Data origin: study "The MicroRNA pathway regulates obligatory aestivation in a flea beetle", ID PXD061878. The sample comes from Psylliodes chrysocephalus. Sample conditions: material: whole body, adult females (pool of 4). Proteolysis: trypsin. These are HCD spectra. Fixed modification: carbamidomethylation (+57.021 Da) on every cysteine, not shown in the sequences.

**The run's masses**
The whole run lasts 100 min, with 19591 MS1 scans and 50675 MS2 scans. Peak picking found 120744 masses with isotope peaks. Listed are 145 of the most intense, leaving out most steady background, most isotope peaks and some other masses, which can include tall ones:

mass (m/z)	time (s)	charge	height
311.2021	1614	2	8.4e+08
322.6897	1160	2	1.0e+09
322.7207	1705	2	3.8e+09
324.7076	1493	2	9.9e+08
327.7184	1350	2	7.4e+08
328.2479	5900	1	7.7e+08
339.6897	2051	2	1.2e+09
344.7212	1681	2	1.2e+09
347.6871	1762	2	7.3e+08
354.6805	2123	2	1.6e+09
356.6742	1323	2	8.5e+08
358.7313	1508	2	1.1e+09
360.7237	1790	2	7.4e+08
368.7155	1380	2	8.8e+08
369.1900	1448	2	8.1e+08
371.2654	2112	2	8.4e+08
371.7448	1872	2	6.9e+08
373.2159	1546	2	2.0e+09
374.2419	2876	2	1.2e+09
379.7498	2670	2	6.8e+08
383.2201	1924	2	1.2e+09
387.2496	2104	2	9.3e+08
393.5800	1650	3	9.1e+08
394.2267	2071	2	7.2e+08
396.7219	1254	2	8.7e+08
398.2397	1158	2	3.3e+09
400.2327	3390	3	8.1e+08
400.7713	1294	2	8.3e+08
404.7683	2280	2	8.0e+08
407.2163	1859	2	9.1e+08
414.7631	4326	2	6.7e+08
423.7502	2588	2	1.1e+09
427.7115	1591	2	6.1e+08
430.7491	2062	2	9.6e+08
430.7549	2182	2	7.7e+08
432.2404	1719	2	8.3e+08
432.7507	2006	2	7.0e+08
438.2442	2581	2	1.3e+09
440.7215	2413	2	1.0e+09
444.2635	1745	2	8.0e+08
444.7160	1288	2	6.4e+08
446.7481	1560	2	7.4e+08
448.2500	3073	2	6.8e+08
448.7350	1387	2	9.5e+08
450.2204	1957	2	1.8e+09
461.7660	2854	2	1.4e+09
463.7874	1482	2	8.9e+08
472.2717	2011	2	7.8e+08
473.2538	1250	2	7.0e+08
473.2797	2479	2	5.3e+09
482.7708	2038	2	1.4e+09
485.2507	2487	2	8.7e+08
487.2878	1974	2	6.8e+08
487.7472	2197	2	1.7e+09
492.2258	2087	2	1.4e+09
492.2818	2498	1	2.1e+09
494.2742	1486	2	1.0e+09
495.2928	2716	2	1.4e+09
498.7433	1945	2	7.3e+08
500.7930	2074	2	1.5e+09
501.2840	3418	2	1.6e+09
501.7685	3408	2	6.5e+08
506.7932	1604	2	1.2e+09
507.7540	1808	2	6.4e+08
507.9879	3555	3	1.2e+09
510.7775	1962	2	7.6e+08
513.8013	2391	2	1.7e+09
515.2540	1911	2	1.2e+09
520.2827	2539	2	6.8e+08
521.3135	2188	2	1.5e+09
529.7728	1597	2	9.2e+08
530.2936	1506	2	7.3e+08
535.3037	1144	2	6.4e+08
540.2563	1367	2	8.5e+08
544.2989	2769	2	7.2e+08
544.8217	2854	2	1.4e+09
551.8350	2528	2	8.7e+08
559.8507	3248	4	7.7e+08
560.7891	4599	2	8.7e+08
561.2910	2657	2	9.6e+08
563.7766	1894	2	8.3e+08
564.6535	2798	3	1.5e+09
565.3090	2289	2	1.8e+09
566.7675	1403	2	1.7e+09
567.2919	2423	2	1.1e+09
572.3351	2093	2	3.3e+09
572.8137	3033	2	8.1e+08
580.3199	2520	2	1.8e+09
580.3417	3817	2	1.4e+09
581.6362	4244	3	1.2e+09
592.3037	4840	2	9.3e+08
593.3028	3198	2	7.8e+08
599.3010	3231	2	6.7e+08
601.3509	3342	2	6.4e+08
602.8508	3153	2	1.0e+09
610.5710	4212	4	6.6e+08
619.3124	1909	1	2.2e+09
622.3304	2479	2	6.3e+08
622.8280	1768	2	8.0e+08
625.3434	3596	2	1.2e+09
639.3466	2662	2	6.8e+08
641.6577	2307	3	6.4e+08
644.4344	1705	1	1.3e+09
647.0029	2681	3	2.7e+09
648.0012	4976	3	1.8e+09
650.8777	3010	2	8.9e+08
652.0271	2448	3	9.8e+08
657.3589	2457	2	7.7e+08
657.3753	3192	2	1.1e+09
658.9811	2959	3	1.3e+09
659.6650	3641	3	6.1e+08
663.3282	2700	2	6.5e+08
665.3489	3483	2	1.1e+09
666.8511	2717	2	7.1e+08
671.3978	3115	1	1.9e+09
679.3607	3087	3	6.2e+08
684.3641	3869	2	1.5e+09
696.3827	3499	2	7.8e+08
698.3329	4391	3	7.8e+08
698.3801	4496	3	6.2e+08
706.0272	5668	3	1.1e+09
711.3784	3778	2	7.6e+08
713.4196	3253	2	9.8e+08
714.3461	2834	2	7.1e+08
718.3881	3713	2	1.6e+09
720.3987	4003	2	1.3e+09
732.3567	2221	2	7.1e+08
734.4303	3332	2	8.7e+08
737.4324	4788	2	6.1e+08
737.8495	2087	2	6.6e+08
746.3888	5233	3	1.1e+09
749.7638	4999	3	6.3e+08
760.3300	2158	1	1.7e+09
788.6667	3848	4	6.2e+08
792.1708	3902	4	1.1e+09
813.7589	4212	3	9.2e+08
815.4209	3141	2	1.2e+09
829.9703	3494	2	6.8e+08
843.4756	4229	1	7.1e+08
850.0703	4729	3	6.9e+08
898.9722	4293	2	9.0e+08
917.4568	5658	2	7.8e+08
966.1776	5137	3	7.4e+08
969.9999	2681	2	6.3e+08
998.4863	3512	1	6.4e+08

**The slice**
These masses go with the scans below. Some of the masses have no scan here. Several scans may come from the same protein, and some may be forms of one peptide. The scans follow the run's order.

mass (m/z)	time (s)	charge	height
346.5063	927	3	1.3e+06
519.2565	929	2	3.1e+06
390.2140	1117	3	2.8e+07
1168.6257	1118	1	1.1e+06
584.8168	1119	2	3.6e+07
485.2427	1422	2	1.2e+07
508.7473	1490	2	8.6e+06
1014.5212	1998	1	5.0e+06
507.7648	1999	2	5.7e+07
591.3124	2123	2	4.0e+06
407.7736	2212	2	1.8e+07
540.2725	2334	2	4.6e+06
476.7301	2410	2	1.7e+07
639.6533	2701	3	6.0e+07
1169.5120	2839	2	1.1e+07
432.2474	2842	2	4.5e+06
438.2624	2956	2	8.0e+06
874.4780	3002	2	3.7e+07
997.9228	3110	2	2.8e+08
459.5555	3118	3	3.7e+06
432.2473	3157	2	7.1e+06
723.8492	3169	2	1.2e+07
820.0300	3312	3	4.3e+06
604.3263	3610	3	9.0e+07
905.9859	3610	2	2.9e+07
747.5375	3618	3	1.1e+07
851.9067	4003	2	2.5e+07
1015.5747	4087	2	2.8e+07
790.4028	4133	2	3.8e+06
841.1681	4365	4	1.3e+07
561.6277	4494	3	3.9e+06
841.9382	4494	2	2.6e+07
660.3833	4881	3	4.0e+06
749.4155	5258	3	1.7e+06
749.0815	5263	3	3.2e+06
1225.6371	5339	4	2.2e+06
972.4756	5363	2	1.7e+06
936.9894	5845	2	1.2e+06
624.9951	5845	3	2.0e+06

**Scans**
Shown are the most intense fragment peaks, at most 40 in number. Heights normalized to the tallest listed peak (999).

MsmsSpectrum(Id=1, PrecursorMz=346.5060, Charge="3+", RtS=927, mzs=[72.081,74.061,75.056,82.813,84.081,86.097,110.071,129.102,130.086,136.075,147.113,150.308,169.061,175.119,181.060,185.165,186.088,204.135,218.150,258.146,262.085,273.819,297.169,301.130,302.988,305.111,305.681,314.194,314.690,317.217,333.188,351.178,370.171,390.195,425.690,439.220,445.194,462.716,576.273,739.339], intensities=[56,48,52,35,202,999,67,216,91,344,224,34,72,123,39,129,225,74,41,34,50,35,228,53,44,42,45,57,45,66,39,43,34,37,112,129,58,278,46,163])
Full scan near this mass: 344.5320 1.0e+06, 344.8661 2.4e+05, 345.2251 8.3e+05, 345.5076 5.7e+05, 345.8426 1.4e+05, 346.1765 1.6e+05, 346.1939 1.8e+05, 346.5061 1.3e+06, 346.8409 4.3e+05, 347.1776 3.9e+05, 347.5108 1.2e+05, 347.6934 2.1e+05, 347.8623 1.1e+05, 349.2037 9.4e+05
Putative peptide: IGQYHYEK
Certainty: 98%
From: glutathione transferase (PSYICH_LOCUS1989, A0A9P0G3H6)
Ions assigned: 74.061: y1²⁺; 84.081: K-NH3 immonium; 86.097: L/I immonium; 110.071: H immonium; 129.102: y1-H2O; 130.086: y1-NH3; 136.075: Y immonium; 147.113: y1; 186.088: internal-GQ; 258.146: y2-H2O; 301.130: internal-YH; 370.171: y5²⁺; 425.690: y6-NH3²⁺; 439.220: y3; 462.716: y7²⁺; 576.273: y4; 739.339: y5

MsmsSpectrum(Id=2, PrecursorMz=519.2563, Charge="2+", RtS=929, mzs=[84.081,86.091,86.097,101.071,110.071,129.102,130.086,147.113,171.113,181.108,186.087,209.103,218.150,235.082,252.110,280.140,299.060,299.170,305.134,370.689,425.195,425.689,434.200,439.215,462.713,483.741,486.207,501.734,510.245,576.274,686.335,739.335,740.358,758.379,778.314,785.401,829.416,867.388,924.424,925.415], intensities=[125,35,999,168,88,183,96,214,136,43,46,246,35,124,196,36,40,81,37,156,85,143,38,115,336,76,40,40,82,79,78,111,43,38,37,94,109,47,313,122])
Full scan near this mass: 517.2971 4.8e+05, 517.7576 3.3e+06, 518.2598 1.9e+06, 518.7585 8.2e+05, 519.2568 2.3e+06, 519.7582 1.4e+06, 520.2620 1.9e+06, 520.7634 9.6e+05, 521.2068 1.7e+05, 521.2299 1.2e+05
The same neutral mass as scan 1, at another charge and at about the same time. Recurring here: that scan's y1, y3, y4, y5 and y7²⁺.
Putative peptide: IGQYHYEK
Certainty: 99%
From: glutathione transferase (PSYICH_LOCUS1989, A0A9P0G3H6)
Ions assigned: 84.081: K-NH3 immonium; 86.097: L/I immonium; 101.071: Q immonium; 110.071: H immonium; 129.102: y1-H2O; 130.086: y1-NH3; 147.113: y1; 171.113: b2; 186.087: internal-GQ; 299.170: b3; 425.195: y6-H2O²⁺; 425.689: y6-NH3²⁺; 434.200: y6²⁺; 439.215: y3; 462.713: y7²⁺; 486.207: internal-GQYH; 510.245: prec-H2O²⁺; 576.274: y4; 739.335: y5; 867.388: y6; 924.424: y7

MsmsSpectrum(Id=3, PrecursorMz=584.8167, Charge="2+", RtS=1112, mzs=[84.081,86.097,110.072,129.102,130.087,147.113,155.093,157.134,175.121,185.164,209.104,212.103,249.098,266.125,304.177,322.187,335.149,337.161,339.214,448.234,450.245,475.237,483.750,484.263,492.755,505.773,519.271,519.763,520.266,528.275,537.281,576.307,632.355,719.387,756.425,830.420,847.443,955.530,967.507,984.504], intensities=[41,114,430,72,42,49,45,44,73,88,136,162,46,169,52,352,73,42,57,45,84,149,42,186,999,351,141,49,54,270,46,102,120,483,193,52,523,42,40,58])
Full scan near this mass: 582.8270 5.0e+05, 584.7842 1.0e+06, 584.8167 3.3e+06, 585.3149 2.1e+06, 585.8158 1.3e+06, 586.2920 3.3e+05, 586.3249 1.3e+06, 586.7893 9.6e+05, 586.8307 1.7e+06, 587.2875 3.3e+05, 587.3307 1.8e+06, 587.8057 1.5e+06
Putative peptide: IAHQSLAICR
Certainty: 99%
From: glutathione transferase (PSYICH_LOCUS1989, A0A9P0G3H6)
Ions assigned: 86.097: L/I immonium; 110.072: H immonium; 157.134: a2; 175.121: y1; 209.104: internal-AH; 266.125: internal-HQ; 304.177: b3-H2O; 322.187: b3; 335.149: y2; 337.161: internal-AHQ; 448.234: y3; 450.245: b4; 483.750: y8-H2O²⁺; 492.755: y8²⁺; 519.271: y4; 519.763: y9-NH3²⁺; 520.266: y9-NH3²⁺ isotope; 528.275: y9²⁺; 537.281: b5; 576.307: prec-NH3²⁺; 632.355: y5; 719.387: y6; 830.420: y7-NH3; 847.443: y7; 984.504: y8

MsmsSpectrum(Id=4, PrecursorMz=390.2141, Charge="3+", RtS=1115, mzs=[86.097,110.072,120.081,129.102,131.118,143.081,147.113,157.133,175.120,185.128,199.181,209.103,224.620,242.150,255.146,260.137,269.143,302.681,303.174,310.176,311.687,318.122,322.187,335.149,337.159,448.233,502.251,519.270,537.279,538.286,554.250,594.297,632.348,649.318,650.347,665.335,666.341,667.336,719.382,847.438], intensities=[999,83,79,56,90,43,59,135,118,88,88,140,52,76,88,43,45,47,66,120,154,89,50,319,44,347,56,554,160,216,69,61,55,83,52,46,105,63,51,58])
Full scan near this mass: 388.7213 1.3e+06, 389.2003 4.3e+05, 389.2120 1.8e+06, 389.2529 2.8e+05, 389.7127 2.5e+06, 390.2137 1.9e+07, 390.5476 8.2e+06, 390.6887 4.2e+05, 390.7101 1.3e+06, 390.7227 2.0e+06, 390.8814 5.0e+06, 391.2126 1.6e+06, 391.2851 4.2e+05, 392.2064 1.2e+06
The same neutral mass as scan 3, in a different charge state and at about the same time. Shared peaks include scan 3's b5, y1, y2, y3, y4, y5, y6 and y7.
Putative peptide: IAHQSLAICR
Certainty: 99%
From: glutathione transferase (PSYICH_LOCUS1989, A0A9P0G3H6)
Ions assigned: 86.097: L/I immonium; 110.072: H immonium; 157.133: a2; 175.120: y1; 185.128: b2; 209.103: internal-AH; 224.620: y3²⁺; 260.137: y4²⁺; 269.143: b5²⁺; 318.122: y2-NH3; 322.187: b3; 335.149: y2; 337.159: internal-AHQ; 448.233: y3; 502.251: y4-NH3; 519.270: y4; 537.279: b5; 632.348: y5; 719.382: y6; 847.438: y7

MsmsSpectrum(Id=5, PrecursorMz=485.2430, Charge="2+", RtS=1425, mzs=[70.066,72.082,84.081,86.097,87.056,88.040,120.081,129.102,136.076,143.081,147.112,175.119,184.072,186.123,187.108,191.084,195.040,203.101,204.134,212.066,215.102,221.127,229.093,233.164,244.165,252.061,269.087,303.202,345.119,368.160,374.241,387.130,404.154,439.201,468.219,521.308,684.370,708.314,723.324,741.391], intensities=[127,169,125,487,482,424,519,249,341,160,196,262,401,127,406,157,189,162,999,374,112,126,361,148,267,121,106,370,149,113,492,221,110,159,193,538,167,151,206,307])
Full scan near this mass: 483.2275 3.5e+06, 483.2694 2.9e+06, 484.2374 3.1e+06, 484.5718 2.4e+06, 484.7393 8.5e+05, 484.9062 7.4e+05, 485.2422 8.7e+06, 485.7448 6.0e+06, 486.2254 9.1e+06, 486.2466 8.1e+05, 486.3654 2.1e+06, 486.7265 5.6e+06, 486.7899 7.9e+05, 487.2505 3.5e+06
Putative peptide: NNGYFAVGK
Certainty: 99%
From: glutathione transferase (PSYICH_LOCUS1989, A0A9P0G3H6)
Ions assigned: 72.082: V immonium; 84.081: K-NH3 immonium; 87.056: a1; 120.081: F immonium; 129.102: y1-H2O; 136.076: Y immonium; 147.112: y1; 186.123: y2-H2O; 187.108: y2-NH3; 204.134: y2; 212.066: b2-NH3; 229.093: b2; 269.087: b3-NH3; 303.202: y3; 368.160: internal-GYF; 374.241: y4; 439.201: internal-GYFA; 521.308: y5; 684.370: y6; 741.391: y7

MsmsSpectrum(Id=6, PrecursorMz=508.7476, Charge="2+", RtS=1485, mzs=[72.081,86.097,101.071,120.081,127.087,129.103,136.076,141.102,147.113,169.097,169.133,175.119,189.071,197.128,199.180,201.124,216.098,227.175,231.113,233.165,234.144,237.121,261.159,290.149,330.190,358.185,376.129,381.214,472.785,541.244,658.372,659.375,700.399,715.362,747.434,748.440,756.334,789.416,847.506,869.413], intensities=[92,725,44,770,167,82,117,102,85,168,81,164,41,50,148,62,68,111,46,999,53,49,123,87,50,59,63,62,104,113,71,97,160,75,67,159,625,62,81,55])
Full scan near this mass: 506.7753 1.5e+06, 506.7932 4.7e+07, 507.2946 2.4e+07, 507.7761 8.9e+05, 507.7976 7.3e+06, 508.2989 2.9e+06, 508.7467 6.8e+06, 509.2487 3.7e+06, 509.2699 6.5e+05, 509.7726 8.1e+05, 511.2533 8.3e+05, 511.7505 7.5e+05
Putative peptide: FISQCFSK
Certainty: 99%
From: phospholipase A2 (PSYICH_LOCUS6741, A0A9P0CW01)
Ions assigned: 86.097: L/I immonium; 101.071: Q immonium; 120.081: F immonium; 129.103: y1-H2O; 147.113: y1; 201.124: internal-IS; 216.098: internal-SQ; 233.165: a2; 234.144: y2; 261.159: b2; 376.129: internal-SQC; 381.214: y3; 541.244: y4; 756.334: y6; 869.413: y7

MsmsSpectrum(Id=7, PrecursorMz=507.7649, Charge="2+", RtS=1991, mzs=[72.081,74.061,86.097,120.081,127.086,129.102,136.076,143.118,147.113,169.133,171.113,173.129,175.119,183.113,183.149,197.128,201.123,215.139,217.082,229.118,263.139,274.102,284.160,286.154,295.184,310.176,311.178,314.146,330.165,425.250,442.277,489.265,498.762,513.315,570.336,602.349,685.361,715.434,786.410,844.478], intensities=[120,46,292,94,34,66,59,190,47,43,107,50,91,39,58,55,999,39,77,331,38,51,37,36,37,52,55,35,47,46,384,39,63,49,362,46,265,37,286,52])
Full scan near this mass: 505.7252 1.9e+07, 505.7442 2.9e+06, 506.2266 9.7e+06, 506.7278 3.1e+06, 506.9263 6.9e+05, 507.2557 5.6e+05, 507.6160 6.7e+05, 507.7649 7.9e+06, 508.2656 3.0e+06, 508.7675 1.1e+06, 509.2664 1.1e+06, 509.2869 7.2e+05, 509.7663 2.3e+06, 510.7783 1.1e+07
Putative peptide: DLTDGAPGLR
Certainty: 99%
From: glutathione transferase (PSYICH_LOCUS1989, A0A9P0G3H6)
Ions assigned: 74.061: T immonium; 86.097: L/I immonium; 143.118: internal-GL-CO; 171.113: internal-GL; 175.119: y1; 197.128: internal-LT-H2O; 201.123: a2; 215.139: internal-LT; 217.082: internal-TD; 229.118: b2; 274.102: internal-TDG; 330.165: b3; 425.250: y4-NH3; 442.277: y4; 498.762: prec-H2O²⁺; 513.315: y5; 570.336: y6; 685.361: y7; 786.410: y8

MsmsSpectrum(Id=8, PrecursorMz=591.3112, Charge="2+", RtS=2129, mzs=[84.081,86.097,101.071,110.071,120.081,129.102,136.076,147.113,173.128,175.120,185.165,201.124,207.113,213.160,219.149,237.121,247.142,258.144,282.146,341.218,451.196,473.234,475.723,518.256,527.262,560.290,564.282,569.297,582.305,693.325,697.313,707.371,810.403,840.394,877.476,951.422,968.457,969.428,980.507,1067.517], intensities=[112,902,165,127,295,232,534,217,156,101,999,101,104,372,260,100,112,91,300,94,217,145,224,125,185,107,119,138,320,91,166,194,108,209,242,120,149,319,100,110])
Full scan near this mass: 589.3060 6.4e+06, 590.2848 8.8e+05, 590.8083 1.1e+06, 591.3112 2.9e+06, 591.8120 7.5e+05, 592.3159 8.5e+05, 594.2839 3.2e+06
Putative peptide: LVQFEISGCK via the M+1 peak
Certainty: 90%
From: Tubulin-specific chaperone D (PSYICH_LOCUS5068, A0A9P0CS42)
Ions assigned: 84.081: K-NH3 immonium; 86.097: L/I immonium; 101.071: Q immonium; 120.081: F immonium; 129.102: y1-H2O; 147.113: y1; 173.128: internal-IS-CO; 185.165: a2; 201.124: internal-IS; 213.160: b2; 258.144: internal-ISG; 341.218: b3; 451.196: y4; 475.723: y8-H2O²⁺; 564.282: y5; 693.325: y6; 840.394: y7; 951.422: y8-NH3; 968.457: y8; 1067.517: y9

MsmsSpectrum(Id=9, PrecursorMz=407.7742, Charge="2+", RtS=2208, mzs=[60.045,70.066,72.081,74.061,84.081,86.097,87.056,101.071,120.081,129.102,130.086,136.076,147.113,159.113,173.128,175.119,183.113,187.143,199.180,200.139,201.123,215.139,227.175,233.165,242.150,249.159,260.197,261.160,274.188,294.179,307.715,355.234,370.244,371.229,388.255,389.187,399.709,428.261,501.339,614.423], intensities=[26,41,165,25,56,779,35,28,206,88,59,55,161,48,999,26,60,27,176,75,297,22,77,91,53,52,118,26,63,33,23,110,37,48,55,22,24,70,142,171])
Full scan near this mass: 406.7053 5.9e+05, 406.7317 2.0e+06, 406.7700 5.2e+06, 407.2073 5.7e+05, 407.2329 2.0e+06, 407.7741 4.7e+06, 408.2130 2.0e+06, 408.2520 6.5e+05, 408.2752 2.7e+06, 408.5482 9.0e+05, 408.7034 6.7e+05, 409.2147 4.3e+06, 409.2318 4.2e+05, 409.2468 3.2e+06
Putative peptide: SLIIQIK
Certainty: 80%
Competing matches: SIIIQIK - 10%; SLLLQIK - 10%
From: EamA domain-containing protein (PSYICH_LOCUS15324, A0A9P0D5E2)
Ions assigned under the best match: 60.045: a1; 84.081: K-NH3 immonium; 86.097: L/I immonium; 101.071: Q immonium; 129.102: y1-H2O; 130.086: y1-NH3; 147.113: y1; 173.128: a2; 183.113: b2-H2O; 199.180: internal-LI-CO; 201.123: b2; 227.175: internal-LI; 242.150: internal-IQ; 260.197: y2; 307.715: y5²⁺; 355.234: internal-IIQ; 370.244: y3-H2O; 371.229: y3-NH3; 388.255: y3; 501.339: y4; 614.423: y5

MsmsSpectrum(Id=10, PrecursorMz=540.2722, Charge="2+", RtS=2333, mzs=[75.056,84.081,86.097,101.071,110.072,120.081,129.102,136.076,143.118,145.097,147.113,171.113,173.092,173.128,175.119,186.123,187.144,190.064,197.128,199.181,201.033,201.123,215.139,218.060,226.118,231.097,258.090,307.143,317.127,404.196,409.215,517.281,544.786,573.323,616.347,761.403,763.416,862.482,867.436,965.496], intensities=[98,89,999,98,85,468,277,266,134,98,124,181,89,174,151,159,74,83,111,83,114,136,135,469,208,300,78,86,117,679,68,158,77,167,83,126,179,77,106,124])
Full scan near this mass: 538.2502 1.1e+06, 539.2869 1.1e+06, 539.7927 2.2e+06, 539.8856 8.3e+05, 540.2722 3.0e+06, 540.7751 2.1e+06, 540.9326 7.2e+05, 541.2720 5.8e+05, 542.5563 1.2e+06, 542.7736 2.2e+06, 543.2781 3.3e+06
Putative peptide: ELAEDISFR
Certainty: 45%
Competing matches: something else - 55%
From: Transcription initiation factor TFIID subunit 6 (PSYICH_LOCUS10616, A0A9P0GH81), if the peptide is right
Ions assigned: 86.097: L/I immonium; 120.081: F immonium; 175.119: y1; 215.139: a2; 409.215: y3

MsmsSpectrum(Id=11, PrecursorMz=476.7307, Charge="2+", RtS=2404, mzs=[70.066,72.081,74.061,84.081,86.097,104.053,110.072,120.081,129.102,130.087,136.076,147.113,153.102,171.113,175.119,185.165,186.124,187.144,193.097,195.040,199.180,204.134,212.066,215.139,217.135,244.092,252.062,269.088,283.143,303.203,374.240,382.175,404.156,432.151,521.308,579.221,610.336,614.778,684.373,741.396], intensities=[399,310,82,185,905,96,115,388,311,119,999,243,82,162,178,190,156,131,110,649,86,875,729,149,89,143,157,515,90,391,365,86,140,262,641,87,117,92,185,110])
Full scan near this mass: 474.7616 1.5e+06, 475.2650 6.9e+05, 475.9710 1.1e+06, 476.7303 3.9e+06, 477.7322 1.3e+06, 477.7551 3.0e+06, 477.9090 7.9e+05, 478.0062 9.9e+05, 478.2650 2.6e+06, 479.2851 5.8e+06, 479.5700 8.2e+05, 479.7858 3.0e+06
Putative peptide: N(-nh3)NGYFAVGK
Certainty: 35%
Competing matches: NN(-nh3)GYFAVGK - 35%; something else - 30%
From: glutathione transferase (PSYICH_LOCUS1989, A0A9P0G3H6), if the peptide is right
Ions assigned under the best match: 72.081: V immonium; 84.081: K-NH3 immonium; 120.081: F immonium; 129.102: y1-H2O; 130.087: y1-NH3; 136.076: Y immonium; 147.113: y1; 171.113: internal-AV; 186.124: y2-H2O; 195.040: b2-NH3; 204.134: y2; 212.066: b2; 252.062: b3-NH3; 269.088: b3; 303.203: y3; 374.240: y4; 382.175: internal-YFA; 404.156: a4; 432.151: b4; 521.308: y5; 579.221: b5; 684.373: y6; 741.396: y7

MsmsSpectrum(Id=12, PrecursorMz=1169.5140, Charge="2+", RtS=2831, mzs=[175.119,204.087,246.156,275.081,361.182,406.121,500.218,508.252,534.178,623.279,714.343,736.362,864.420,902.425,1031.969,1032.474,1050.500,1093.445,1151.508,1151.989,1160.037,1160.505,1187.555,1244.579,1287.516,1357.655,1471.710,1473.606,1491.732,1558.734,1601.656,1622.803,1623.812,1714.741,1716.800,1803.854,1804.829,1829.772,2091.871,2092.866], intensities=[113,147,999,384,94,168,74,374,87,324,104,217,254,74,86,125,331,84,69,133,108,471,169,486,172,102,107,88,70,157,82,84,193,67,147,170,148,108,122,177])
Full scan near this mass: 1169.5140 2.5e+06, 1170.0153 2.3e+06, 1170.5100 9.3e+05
Putative peptide: unknown
Some peaks fit a peptide that may have been co-isolated: NCMQSGTSNIGHWQIDFDAR (2+, m/z 1169.01): 175.119: y1; 246.156: y2; 275.081: b2; 361.182: y3; 406.121: b3; 508.252: y4; 534.178: b4; 623.279: y5; 736.362: y6; 864.420: y7; 1050.500: y8; 1093.445: b10; 1187.555: y9; 1244.579: y10; 1287.516: b12; 1471.710: y12; 1473.606: b13; 1558.734: y13; 1601.656: b14; 1714.741: b15; 1716.800: y15; 1829.772: b16; 2091.871: b18

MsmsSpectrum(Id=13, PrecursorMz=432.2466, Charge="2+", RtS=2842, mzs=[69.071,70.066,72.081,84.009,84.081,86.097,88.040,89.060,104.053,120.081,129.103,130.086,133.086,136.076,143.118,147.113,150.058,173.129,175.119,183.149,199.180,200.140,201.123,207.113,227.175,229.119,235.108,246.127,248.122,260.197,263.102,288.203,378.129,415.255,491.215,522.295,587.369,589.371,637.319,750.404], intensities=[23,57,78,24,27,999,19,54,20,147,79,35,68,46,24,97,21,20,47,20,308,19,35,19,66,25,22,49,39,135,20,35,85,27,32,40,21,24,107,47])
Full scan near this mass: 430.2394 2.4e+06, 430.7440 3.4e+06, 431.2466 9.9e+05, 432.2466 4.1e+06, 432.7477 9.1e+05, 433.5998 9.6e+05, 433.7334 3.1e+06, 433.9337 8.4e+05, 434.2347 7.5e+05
Putative peptide: ILDFDIK
Certainty: 95%
From: HECT-type E3 ubiquitin transferase (PSYICH_LOCUS4427, A0A9P0G604)
Ions assigned: 84.081: K-NH3 immonium; 86.097: L/I immonium; 88.040: D immonium; 120.081: F immonium; 129.103: y1-H2O; 130.086: y1-NH3; 147.113: y1; 199.180: a2; 201.123: internal-LD-CO; 227.175: b2; 229.119: internal-LD; 235.108: internal-DF-CO; 260.197: y2; 263.102: internal-DF; 378.129: internal-DFD; 491.215: internal-LDFD; 522.295: y4; 637.319: y5; 750.404: y6

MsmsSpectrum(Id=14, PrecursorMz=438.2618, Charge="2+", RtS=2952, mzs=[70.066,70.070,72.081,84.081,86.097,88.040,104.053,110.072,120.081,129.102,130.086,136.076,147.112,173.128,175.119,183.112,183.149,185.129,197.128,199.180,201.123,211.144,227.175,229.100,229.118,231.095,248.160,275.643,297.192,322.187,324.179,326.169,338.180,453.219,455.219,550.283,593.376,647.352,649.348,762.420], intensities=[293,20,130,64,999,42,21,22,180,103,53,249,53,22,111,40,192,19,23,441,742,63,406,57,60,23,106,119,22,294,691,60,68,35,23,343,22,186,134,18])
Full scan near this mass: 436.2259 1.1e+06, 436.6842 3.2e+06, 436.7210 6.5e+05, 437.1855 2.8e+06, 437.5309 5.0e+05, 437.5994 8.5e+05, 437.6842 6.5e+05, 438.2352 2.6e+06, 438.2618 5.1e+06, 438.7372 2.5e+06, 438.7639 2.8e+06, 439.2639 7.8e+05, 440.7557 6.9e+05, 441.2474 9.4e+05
Putative peptide: IIVPMFR
Certainty: 99%
From: Tubulin-specific chaperone D (PSYICH_LOCUS5068, A0A9P0CS42)
Ions assigned: 70.066: P immonium; 72.081: V immonium; 86.097: L/I immonium; 104.053: M immonium; 120.081: F immonium; 175.119: y1; 197.128: internal-VP; 199.180: a2; 227.175: b2; 229.100: internal-PM; 275.643: y4²⁺; 322.187: y2; 453.219: y3; 550.283: y4; 649.348: y5; 762.420: y6

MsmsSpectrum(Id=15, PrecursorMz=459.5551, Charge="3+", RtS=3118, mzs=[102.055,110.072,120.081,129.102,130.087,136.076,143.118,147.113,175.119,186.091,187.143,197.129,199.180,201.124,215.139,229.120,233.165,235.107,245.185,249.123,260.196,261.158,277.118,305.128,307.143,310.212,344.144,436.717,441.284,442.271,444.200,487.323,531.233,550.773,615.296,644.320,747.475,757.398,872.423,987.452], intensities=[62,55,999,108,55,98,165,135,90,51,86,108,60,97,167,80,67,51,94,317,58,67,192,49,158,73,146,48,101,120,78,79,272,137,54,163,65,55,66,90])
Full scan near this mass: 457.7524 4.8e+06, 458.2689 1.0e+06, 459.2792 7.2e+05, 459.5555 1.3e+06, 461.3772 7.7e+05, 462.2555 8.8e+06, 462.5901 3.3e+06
Putative peptide: FELDDLLSHCK
Certainty: 99%
From: Selenoprotein F (PSYICH_LOCUS7703, A0A9P0G8W9)
Ions assigned: 102.055: E immonium; 110.072: H immonium; 120.081: F immonium; 129.102: y1-H2O; 130.087: y1-NH3; 147.113: y1; 201.124: internal-LS; 229.120: internal-LD; 249.123: a2; 277.118: b2; 307.143: y2; 344.144: internal-LDD; 436.717: y7²⁺; 444.200: y3; 531.233: y4; 550.773: y9²⁺; 615.296: y10²⁺; 644.320: y5; 757.398: y6; 872.423: y7; 987.452: y8

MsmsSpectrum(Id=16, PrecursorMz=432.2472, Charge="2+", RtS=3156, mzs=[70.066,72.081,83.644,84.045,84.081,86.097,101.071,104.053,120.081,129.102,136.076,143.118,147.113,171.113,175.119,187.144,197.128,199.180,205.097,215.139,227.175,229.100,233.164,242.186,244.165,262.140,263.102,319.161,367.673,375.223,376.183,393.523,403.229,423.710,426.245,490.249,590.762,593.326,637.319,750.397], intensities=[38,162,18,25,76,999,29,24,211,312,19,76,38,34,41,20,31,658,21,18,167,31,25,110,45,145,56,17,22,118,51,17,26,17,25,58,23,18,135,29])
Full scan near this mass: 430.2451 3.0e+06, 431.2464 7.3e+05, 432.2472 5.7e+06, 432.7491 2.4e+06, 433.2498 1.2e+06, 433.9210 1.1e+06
Same precursor as scan 13, but 5 min later. Recurring here: that scan's b2, y1, y5 and y6.
Putative peptide: ILDFDIK
Certainty: 85%
Competing matches: something else - 15%
From: HECT-type E3 ubiquitin transferase (PSYICH_LOCUS4427, A0A9P0G604)
Ions assigned: 84.081: K-NH3 immonium; 86.097: L/I immonium; 120.081: F immonium; 129.102: y1-H2O; 147.113: y1; 199.180: a2; 227.175: b2; 242.186: y2-H2O; 263.102: internal-DF; 319.161: y5²⁺; 375.223: y3; 376.183: internal-LDF; 637.319: y5; 750.397: y6

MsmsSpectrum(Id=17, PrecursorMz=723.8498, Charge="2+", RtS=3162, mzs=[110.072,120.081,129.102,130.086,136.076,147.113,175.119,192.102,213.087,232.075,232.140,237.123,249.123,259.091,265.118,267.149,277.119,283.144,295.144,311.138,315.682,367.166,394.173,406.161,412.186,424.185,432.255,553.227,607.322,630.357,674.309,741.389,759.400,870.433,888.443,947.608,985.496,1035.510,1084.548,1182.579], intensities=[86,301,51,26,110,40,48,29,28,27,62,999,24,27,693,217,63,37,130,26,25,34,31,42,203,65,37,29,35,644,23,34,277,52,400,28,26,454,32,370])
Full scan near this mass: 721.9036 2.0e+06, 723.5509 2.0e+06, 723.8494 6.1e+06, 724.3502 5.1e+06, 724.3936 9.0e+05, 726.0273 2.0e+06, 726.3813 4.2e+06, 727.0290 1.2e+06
Putative peptide: TYFFEEPTSLGR
Certainty: 99%
From: Uncharacterized protein (PSYICH_LOCUS240, A0A9P0C900)
Ions assigned: 120.081: F immonium; 136.076: Y immonium; 175.119: y1; 232.140: y2; 237.123: a2; 249.123: internal-FE-CO; 259.091: internal-EE; 265.118: b2; 267.149: internal-FF-CO; 277.119: internal-FE; 283.144: internal-YF-CO; 295.144: internal-FF; 311.138: internal-YF; 315.682: y6²⁺; 394.173: b3-H2O; 406.161: internal-FEE; 412.186: b3; 424.185: internal-FFE; 432.255: y4; 553.227: internal-FFEE; 630.357: y6; 741.389: y7-H2O; 759.400: y7; 870.433: y8-H2O; 888.443: y8; 1035.510: y9; 1182.579: y10

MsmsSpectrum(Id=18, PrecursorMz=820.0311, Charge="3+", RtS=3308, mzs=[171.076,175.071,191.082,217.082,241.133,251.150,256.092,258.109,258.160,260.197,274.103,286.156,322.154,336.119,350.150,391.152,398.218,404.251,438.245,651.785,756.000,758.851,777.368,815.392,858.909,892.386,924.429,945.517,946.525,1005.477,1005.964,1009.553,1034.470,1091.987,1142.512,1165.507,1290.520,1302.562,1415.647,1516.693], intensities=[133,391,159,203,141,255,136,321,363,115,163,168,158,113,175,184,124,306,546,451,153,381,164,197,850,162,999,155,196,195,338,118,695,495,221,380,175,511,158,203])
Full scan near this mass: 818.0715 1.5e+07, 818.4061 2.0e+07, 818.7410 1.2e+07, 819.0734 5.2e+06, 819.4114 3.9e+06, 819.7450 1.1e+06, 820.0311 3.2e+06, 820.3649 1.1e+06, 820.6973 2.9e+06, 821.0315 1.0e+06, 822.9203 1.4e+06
Putative peptide: SSTDGYMSITIHCLDEEDGSLK
Certainty: 99%
From: Uncharacterized protein (PSYICH_LOCUS240, A0A9P0C900)
Ions assigned: 175.071: b2; 217.082: internal-TD; 251.150: internal-IH; 256.092: internal-TDG-H2O; 258.109: b3-H2O; 260.197: y2; 274.103: internal-TDG; 336.119: internal-DGY; 404.251: y4; 651.785: y11²⁺; 758.851: y13²⁺; 777.368: y7; 815.392: y14²⁺; 858.909: y15²⁺; 892.386: y8; 924.429: y16²⁺; 1005.477: y9; 1005.964: y17²⁺; 1034.470: y18²⁺; 1091.987: y19²⁺; 1142.512: y20²⁺; 1165.507: y10; 1302.562: y11; 1415.647: y12; 1516.693: y13

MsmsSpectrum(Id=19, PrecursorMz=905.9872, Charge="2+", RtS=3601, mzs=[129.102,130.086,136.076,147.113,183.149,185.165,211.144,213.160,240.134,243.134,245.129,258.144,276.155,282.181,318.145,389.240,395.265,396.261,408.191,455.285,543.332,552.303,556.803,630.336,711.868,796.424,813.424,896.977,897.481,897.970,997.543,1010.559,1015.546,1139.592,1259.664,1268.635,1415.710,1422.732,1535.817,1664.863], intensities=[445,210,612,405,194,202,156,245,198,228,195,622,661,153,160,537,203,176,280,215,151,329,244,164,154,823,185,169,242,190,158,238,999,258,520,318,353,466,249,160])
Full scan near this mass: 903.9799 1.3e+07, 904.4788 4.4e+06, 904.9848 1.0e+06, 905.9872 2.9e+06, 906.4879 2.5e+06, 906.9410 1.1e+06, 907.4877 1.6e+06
Putative peptide: KGPLFEETLPFYIEK
Certainty: 99%
From: glutathione transferase (PSYICH_LOCUS1989, A0A9P0G3H6)
Ions assigned: 129.102: y1-H2O; 130.086: y1-NH3; 136.076: Y immonium; 147.113: y1; 183.149: internal-PL-CO; 211.144: internal-PL; 243.134: internal-IE; 245.129: internal-PF; 258.144: y2-H2O; 276.155: y2; 389.240: y3; 396.261: b4; 408.191: internal-PFY; 543.332: b5; 552.303: y4; 556.803: b10²⁺; 630.336: b11²⁺; 711.868: b12²⁺; 796.424: y6; 813.424: y13²⁺; 896.977: prec-H2O²⁺; 897.481: prec-H2O²⁺ isotope; 997.543: b9-H2O; 1010.559: y8; 1015.546: b9; 1139.592: y9; 1259.664: b11; 1268.635: y10; 1415.710: y11; 1422.732: b12; 1535.817: b13; 1664.863: b14

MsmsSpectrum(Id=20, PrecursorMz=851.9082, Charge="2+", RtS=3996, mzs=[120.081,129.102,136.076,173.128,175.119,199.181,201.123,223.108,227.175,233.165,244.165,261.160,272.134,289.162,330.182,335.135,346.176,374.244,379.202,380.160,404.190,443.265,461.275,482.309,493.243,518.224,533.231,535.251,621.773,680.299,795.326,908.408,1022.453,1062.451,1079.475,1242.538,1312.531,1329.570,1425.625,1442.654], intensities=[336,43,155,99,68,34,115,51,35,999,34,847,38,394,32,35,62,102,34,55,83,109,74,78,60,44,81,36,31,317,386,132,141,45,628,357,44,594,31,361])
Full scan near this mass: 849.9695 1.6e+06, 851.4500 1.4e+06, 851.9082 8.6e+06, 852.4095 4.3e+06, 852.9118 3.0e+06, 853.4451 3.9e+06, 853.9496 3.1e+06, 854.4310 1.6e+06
Putative peptide: FILSYGNIDFEDNR
Certainty: 99%
From: glutathione transferase (PSYICH_LOCUS1989, A0A9P0G3H6)
Ions assigned: 120.081: F immonium; 136.076: Y immonium; 173.128: internal-LS-CO; 175.119: y1; 199.181: internal-IL-CO; 201.123: internal-LS; 227.175: internal-IL; 233.165: a2; 261.160: b2; 272.134: y2-NH3; 289.162: y2; 335.135: internal-YGN; 374.244: b3; 404.190: y3; 443.265: b4-H2O; 461.275: b4; 533.231: y4; 621.773: y10²⁺; 680.299: y5; 795.326: y6; 908.408: y7; 1022.453: y8; 1062.451: y9-NH3; 1079.475: y9; 1242.538: y10; 1312.531: y11-NH3; 1329.570: y11; 1425.625: y12-NH3; 1442.654: y12

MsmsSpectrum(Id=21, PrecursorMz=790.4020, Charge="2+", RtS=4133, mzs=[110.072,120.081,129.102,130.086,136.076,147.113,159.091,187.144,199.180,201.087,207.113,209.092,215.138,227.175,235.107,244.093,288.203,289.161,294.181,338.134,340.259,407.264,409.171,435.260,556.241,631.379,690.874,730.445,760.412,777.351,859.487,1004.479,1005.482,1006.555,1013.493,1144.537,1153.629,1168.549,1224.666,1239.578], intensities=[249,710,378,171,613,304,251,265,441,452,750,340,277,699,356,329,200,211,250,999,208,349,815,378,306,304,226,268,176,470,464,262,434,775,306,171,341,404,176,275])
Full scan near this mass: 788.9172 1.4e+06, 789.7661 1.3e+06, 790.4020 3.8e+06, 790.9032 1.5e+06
Putative peptide: EPEAFFEVANSIVK
Certainty: 99%
From: HECT-type E3 ubiquitin transferase (PSYICH_LOCUS4427, A0A9P0G604)
Ions assigned: 120.081: F immonium; 129.102: y1-H2O; 130.086: y1-NH3; 147.113: y1; 209.092: b2-H2O; 338.134: b3-H2O; 409.171: b4-H2O; 556.241: b5-H2O; 631.379: y6; 730.445: y7; 859.487: y8; 1006.555: y9; 1153.629: y10; 1224.666: y11

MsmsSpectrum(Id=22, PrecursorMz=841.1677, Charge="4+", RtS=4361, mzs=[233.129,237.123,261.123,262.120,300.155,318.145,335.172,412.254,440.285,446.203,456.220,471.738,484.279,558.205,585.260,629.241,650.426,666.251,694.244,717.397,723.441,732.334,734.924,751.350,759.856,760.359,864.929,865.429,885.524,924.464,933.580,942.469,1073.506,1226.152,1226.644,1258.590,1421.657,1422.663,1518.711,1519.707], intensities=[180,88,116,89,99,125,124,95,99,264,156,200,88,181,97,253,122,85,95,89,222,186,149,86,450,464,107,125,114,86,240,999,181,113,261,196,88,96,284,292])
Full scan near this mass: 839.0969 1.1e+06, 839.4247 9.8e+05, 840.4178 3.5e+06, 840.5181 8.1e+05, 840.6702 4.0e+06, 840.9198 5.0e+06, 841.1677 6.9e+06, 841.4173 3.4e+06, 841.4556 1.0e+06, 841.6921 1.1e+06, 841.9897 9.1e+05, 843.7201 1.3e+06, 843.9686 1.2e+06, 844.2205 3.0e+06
Putative peptide: ITYDDNWPSVKPTLPLPYGQMPIFEHDGK via the M+3 peak
Certainty: 80%
Competing matches: ITYDDN(deam)WPSVKPTLPLPYGQMPIFEHDGK via the M+2 peak - 10%
From: glutathione transferase (PSYICH_LOCUS1989, A0A9P0G3H6)
Ions assigned under the best match: 233.129: internal-PY-CO; 261.123: internal-PY; 318.145: internal-PYG; 412.254: internal-PSVK; 440.285: internal-KPTL; 446.203: internal-PYGQ; 456.220: y4; 471.738: y8²⁺; 585.260: y5; 732.334: y6; 751.350: y13-NH3²⁺; 759.856: y13²⁺; 760.359: y13²⁺ isotope; 864.929: y15²⁺; 865.429: y15²⁺ isotope; 924.464: y8-H2O; 942.469: y8; 1073.506: y9; 1226.152: y22²⁺; 1226.644: y22²⁺ isotope; 1258.590: y11; 1421.657: y12; 1422.663: y12 isotope; 1518.711: y13; 1519.707: y13 isotope

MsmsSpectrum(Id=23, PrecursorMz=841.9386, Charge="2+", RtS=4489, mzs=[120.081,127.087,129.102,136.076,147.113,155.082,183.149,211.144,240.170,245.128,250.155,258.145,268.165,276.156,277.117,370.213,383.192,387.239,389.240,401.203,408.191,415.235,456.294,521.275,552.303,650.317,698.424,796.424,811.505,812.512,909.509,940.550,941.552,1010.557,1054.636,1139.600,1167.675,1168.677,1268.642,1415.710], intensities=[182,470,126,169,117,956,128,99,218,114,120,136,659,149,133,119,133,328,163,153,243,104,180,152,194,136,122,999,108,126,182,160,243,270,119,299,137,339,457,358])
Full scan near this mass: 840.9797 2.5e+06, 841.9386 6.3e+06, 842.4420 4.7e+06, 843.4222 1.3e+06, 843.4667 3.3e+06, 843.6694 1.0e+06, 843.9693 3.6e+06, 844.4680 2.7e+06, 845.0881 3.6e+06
Relative to scan 19, the neutral mass is about 128.10 Da lighter. Shared peaks include that scan's y2, y3, y4, y6, y8, y9, y10 and y11. Moved by the same mass: scan 19's b4 to 268.165 (b3 here), b5 to 415.235 (b4 here).
Putative peptide: GPLFEETLPFYIEK
Certainty: 99%
From: glutathione transferase (PSYICH_LOCUS1989, A0A9P0G3H6)
Ions assigned: 120.081: F immonium; 127.087: a2; 129.102: y1-H2O; 136.076: Y immonium; 147.113: y1; 155.082: b2; 183.149: internal-PL-CO; 211.144: internal-PL; 240.170: a3; 245.128: internal-PF; 250.155: b3-H2O; 258.145: y2-H2O; 268.165: b3; 276.156: y2; 277.117: internal-FE; 387.239: a4; 389.240: y3; 408.191: internal-PFY; 415.235: b4; 521.275: internal-LPFY; 552.303: y4; 650.317: internal-PFYIE; 796.424: y6; 909.509: y7; 1010.557: y8; 1139.600: y9; 1268.642: y10; 1415.710: y11

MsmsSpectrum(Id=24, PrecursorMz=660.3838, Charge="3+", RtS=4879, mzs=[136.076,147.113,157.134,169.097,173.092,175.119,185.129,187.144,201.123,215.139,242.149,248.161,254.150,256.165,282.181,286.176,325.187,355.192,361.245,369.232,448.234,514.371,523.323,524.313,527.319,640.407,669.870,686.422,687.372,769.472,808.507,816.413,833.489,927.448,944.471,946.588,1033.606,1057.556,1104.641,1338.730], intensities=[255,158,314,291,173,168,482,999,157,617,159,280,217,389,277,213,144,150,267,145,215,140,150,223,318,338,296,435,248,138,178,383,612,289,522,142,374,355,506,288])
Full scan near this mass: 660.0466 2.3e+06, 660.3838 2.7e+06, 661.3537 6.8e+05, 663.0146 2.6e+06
Putative peptide: LAAVTALPALLQEYYLTK via the M+1 peak
Certainty: 99%
From: Tubulin-specific chaperone D (PSYICH_LOCUS5068, A0A9P0CS42)
Ions assigned: 136.076: Y immonium; 147.113: y1; 157.134: a2; 169.097: internal-PA; 173.092: internal-TA; 185.129: b2; 187.144: internal-LT-CO; 201.123: internal-VT; 215.139: internal-LT; 242.149: internal-LQ; 248.161: y2; 256.165: b3; 282.181: internal-ALP; 286.176: internal-TAL; 361.245: y3; 523.323: internal-PALLQ; 524.313: y4; 527.319: b6; 640.407: b7; 669.870: y11²⁺; 687.372: y5; 816.413: y6; 927.448: y7-NH3; 944.471: y7; 1057.556: y8; 1338.730: y11

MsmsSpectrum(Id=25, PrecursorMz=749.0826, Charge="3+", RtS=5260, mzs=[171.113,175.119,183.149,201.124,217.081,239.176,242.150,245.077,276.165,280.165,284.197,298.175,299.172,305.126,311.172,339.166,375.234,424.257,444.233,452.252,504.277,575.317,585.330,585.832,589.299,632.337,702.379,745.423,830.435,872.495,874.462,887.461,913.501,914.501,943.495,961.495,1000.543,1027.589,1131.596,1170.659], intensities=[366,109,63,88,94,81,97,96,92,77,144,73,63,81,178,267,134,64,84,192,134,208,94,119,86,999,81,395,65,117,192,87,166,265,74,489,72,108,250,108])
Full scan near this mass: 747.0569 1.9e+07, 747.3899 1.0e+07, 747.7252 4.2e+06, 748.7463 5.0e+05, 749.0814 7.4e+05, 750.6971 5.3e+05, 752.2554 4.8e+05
Putative peptide: VALPSLYGALQGLSELGAEVTR via the M+1 peak
Certainty: 99%
From: Transcription initiation factor TFIID subunit 6 (PSYICH_LOCUS10616, A0A9P0GH81)
Ions assigned: 171.113: b2; 175.119: y1; 201.124: internal-SL; 217.081: internal-SE; 242.150: internal-LQ; 276.165: y2; 280.165: internal-LPS-H2O; 284.197: b3; 298.175: internal-LPS; 299.172: internal-LQG; 375.234: y3; 504.277: y4; 575.317: y5; 589.299: internal-PSLYGA; 632.337: y6; 745.423: y7; 872.495: b9; 874.462: y8; 943.495: y9-H2O; 961.495: y9; 1131.596: y11; 1170.659: b12

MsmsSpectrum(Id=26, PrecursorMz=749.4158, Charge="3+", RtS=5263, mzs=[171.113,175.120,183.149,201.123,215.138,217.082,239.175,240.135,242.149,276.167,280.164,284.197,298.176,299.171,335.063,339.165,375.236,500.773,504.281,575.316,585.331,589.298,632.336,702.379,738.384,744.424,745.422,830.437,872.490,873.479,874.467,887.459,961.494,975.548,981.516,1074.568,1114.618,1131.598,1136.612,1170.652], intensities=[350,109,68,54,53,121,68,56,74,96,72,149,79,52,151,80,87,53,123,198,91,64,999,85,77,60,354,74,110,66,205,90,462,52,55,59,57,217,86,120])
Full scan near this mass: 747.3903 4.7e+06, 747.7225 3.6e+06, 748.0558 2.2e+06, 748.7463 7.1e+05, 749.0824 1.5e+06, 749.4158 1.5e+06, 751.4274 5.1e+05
Putative peptide: VALPSLYGALQGLSELGAEVTR via the M+2 peak
Certainty: 98%
From: Transcription initiation factor TFIID subunit 6 (PSYICH_LOCUS10616, A0A9P0GH81)
Ions assigned: 171.113: b2; 175.120: y1; 201.123: internal-SL; 217.082: internal-SE; 242.149: internal-LQ; 276.167: y2; 280.164: internal-LPS-H2O; 284.197: b3; 298.176: internal-LPS; 299.171: internal-LQG; 375.236: y3; 504.281: y4; 575.316: y5; 589.298: internal-PSLYGA; 632.336: y6; 744.424: b7; 745.422: y7; 872.490: b9; 874.467: y8; 961.494: y9; 1074.568: y10; 1131.598: y11; 1170.652: b12

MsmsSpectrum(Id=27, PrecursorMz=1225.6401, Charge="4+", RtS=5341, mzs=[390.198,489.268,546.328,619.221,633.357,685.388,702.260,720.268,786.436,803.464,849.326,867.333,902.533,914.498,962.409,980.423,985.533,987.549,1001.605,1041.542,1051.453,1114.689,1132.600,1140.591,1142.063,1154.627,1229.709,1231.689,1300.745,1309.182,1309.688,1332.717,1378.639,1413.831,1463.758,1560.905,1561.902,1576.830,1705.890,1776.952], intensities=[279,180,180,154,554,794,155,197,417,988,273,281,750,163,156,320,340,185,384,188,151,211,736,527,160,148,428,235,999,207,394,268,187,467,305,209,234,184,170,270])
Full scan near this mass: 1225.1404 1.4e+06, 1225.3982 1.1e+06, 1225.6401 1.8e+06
Putative peptide: no reliable match

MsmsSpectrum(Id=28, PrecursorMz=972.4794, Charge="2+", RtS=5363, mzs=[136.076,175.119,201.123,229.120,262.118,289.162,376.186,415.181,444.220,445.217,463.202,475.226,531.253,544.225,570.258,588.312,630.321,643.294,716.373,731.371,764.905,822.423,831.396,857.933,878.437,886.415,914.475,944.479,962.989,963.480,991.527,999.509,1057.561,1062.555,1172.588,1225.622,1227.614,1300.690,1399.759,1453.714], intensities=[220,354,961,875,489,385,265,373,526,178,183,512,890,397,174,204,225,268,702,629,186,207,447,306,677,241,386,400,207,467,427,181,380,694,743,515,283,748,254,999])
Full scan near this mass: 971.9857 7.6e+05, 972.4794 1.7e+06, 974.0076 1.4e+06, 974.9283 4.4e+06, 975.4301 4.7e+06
Putative peptide: DIFNPMYALFTVSPGDR via the M+1 peak
Certainty: 90%
From: HECT-type E3 ubiquitin transferase (PSYICH_LOCUS4427, A0A9P0G604)
Ions assigned: 136.076: Y immonium; 175.119: y1; 201.123: a2; 229.120: b2; 262.118: internal-FN; 376.186: b3; 444.220: y4; 463.202: internal-PMYA; 531.253: y5; 570.258: b5-NH3; 630.321: y6; 731.371: y7; 878.437: y8; 991.527: y9; 1062.555: y10; 1225.622: y11; 1453.714: y13

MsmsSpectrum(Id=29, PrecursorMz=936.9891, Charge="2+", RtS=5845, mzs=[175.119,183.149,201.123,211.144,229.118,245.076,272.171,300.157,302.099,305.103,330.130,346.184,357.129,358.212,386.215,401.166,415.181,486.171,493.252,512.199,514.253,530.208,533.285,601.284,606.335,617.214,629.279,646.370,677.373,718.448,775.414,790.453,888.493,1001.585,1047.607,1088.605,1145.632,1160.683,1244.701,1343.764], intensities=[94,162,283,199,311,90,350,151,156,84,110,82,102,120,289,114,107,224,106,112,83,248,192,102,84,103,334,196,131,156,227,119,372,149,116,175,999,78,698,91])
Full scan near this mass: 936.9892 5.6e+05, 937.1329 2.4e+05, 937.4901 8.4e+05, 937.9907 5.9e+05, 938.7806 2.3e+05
Putative peptide: DLADDVVGSILELFNPR
Certainty: 99%
From: Tubulin-specific chaperone D (PSYICH_LOCUS5068, A0A9P0CS42)
Ions assigned: 175.119: y1; 201.123: a2; 229.118: b2; 272.171: y2; 300.157: b3; 302.099: internal-ADD; 330.130: internal-DDV; 386.215: y3; 401.166: internal-ADDV; 415.181: b4; 512.199: b5-H2O; 530.208: b5; 533.285: y4; 601.284: a6; 629.279: b6; 646.370: y5; 775.414: y6; 888.493: y7; 1001.585: y8; 1088.605: y9; 1145.632: y10; 1244.701: y11; 1343.764: y12

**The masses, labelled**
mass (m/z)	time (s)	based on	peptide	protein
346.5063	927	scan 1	IGQYHYEK	glutathione transferase (A0A9P0G3H6)
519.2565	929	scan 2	IGQYHYEK	glutathione transferase (A0A9P0G3H6)
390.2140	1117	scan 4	IAHQSLAICR	glutathione transferase (A0A9P0G3H6)
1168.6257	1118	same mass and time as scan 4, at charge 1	IAHQSLAICR	glutathione transferase (A0A9P0G3H6)
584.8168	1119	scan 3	IAHQSLAICR	glutathione transferase (A0A9P0G3H6)
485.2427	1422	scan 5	NNGYFAVGK	glutathione transferase (A0A9P0G3H6)
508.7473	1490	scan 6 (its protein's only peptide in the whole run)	FISQCFSK	phospholipase A2 (A0A9P0CW01) (rests on one peptide)
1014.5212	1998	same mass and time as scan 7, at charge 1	DLTDGAPGLR	glutathione transferase (A0A9P0G3H6)
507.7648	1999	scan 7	DLTDGAPGLR	glutathione transferase (A0A9P0G3H6)
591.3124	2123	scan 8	LVQFEISGCK via the M+1 peak	Tubulin-specific chaperone D (A0A9P0CS42)
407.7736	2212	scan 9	SLIIQIK (I or L uncertain)	EamA domain-containing protein (A0A9P0D5E2)
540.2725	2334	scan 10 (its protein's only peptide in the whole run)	ELAEDISFR (only a guess)	Transcription initiation factor TFIID subunit 6 (A0A9P0GH81), if the peptide is right (rests on one peptide)
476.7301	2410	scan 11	N(-nh3)NGYFAVGK (only a guess)	glutathione transferase (A0A9P0G3H6), if the peptide is right
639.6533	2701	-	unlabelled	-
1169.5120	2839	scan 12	unlabelled	-
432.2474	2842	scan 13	ILDFDIK	HECT-type E3 ubiquitin transferase (A0A9P0G604)
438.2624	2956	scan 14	IIVPMFR	Tubulin-specific chaperone D (A0A9P0CS42)
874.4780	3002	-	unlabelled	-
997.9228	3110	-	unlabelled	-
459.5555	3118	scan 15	FELDDLLSHCK	Selenoprotein F (A0A9P0G8W9)
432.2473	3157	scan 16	ILDFDIK	HECT-type E3 ubiquitin transferase (A0A9P0G604)
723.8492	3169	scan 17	TYFFEEPTSLGR	Uncharacterized protein (A0A9P0C900)
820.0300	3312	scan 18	SSTDGYMSITIHCLDEEDGSLK	Uncharacterized protein (A0A9P0C900)
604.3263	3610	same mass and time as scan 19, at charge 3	KGPLFEETLPFYIEK	glutathione transferase (A0A9P0G3H6)
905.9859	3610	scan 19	KGPLFEETLPFYIEK	glutathione transferase (A0A9P0G3H6)
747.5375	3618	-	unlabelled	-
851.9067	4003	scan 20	FILSYGNIDFEDNR	glutathione transferase (A0A9P0G3H6)
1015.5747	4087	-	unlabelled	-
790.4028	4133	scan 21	EPEAFFEVANSIVK	HECT-type E3 ubiquitin transferase (A0A9P0G604)
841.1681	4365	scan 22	ITYDDNWPSVKPTLPLPYGQMPIFEHDGK via the M+3 peak (uncertain)	glutathione transferase (A0A9P0G3H6)
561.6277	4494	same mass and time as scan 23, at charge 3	GPLFEETLPFYIEK	glutathione transferase (A0A9P0G3H6)
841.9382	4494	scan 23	GPLFEETLPFYIEK	glutathione transferase (A0A9P0G3H6)
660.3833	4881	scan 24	LAAVTALPALLQEYYLTK via the M+1 peak	Tubulin-specific chaperone D (A0A9P0CS42)
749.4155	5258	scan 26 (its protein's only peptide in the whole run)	VALPSLYGALQGLSELGAEVTR via the M+2 peak	Transcription initiation factor TFIID subunit 6 (A0A9P0GH81) (rests on one peptide)
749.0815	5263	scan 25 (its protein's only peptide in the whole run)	VALPSLYGALQGLSELGAEVTR via the M+1 peak	Transcription initiation factor TFIID subunit 6 (A0A9P0GH81) (rests on one peptide)
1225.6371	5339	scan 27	unlabelled	-
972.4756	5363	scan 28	DIFNPMYALFTVSPGDR via the M+1 peak	HECT-type E3 ubiquitin transferase (A0A9P0G604)
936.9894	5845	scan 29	DLADDVVGSILELFNPR	Tubulin-specific chaperone D (A0A9P0CS42)
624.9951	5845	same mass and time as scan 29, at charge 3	DLADDVVGSILELFNPR	Tubulin-specific chaperone D (A0A9P0CS42)

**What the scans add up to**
- Scans 1, 2, 3, 4, 5, 7, 19, 20, 22 and 23: 8 peptides of glutathione transferase (PSYICH_LOCUS1989, A0A9P0G3H6). These scans cover residues 21-73, 106-113, 122-136, 144-152 and 174-183 of its 207 residues. Scan 11 may belong here too.
- Scans 8, 14, 24 and 29: 4 peptides of Tubulin-specific chaperone D (PSYICH_LOCUS5068, A0A9P0CS42). These scans cover residues 387-403, 708-725, 1011-1017 and 1046-1055 of its 1164 residues.
- Scans 13, 16, 21 and 28: 3 peptides of HECT-type E3 ubiquitin transferase (PSYICH_LOCUS4427, A0A9P0G604). These scans cover residues 1873-1886, 3827-3833 and 3908-3924 of its 4210 residues.
- Scans 17 and 18: 2 peptides of Uncharacterized protein (PSYICH_LOCUS240, A0A9P0C900). These scans cover residues 50-83 of its 119 residues.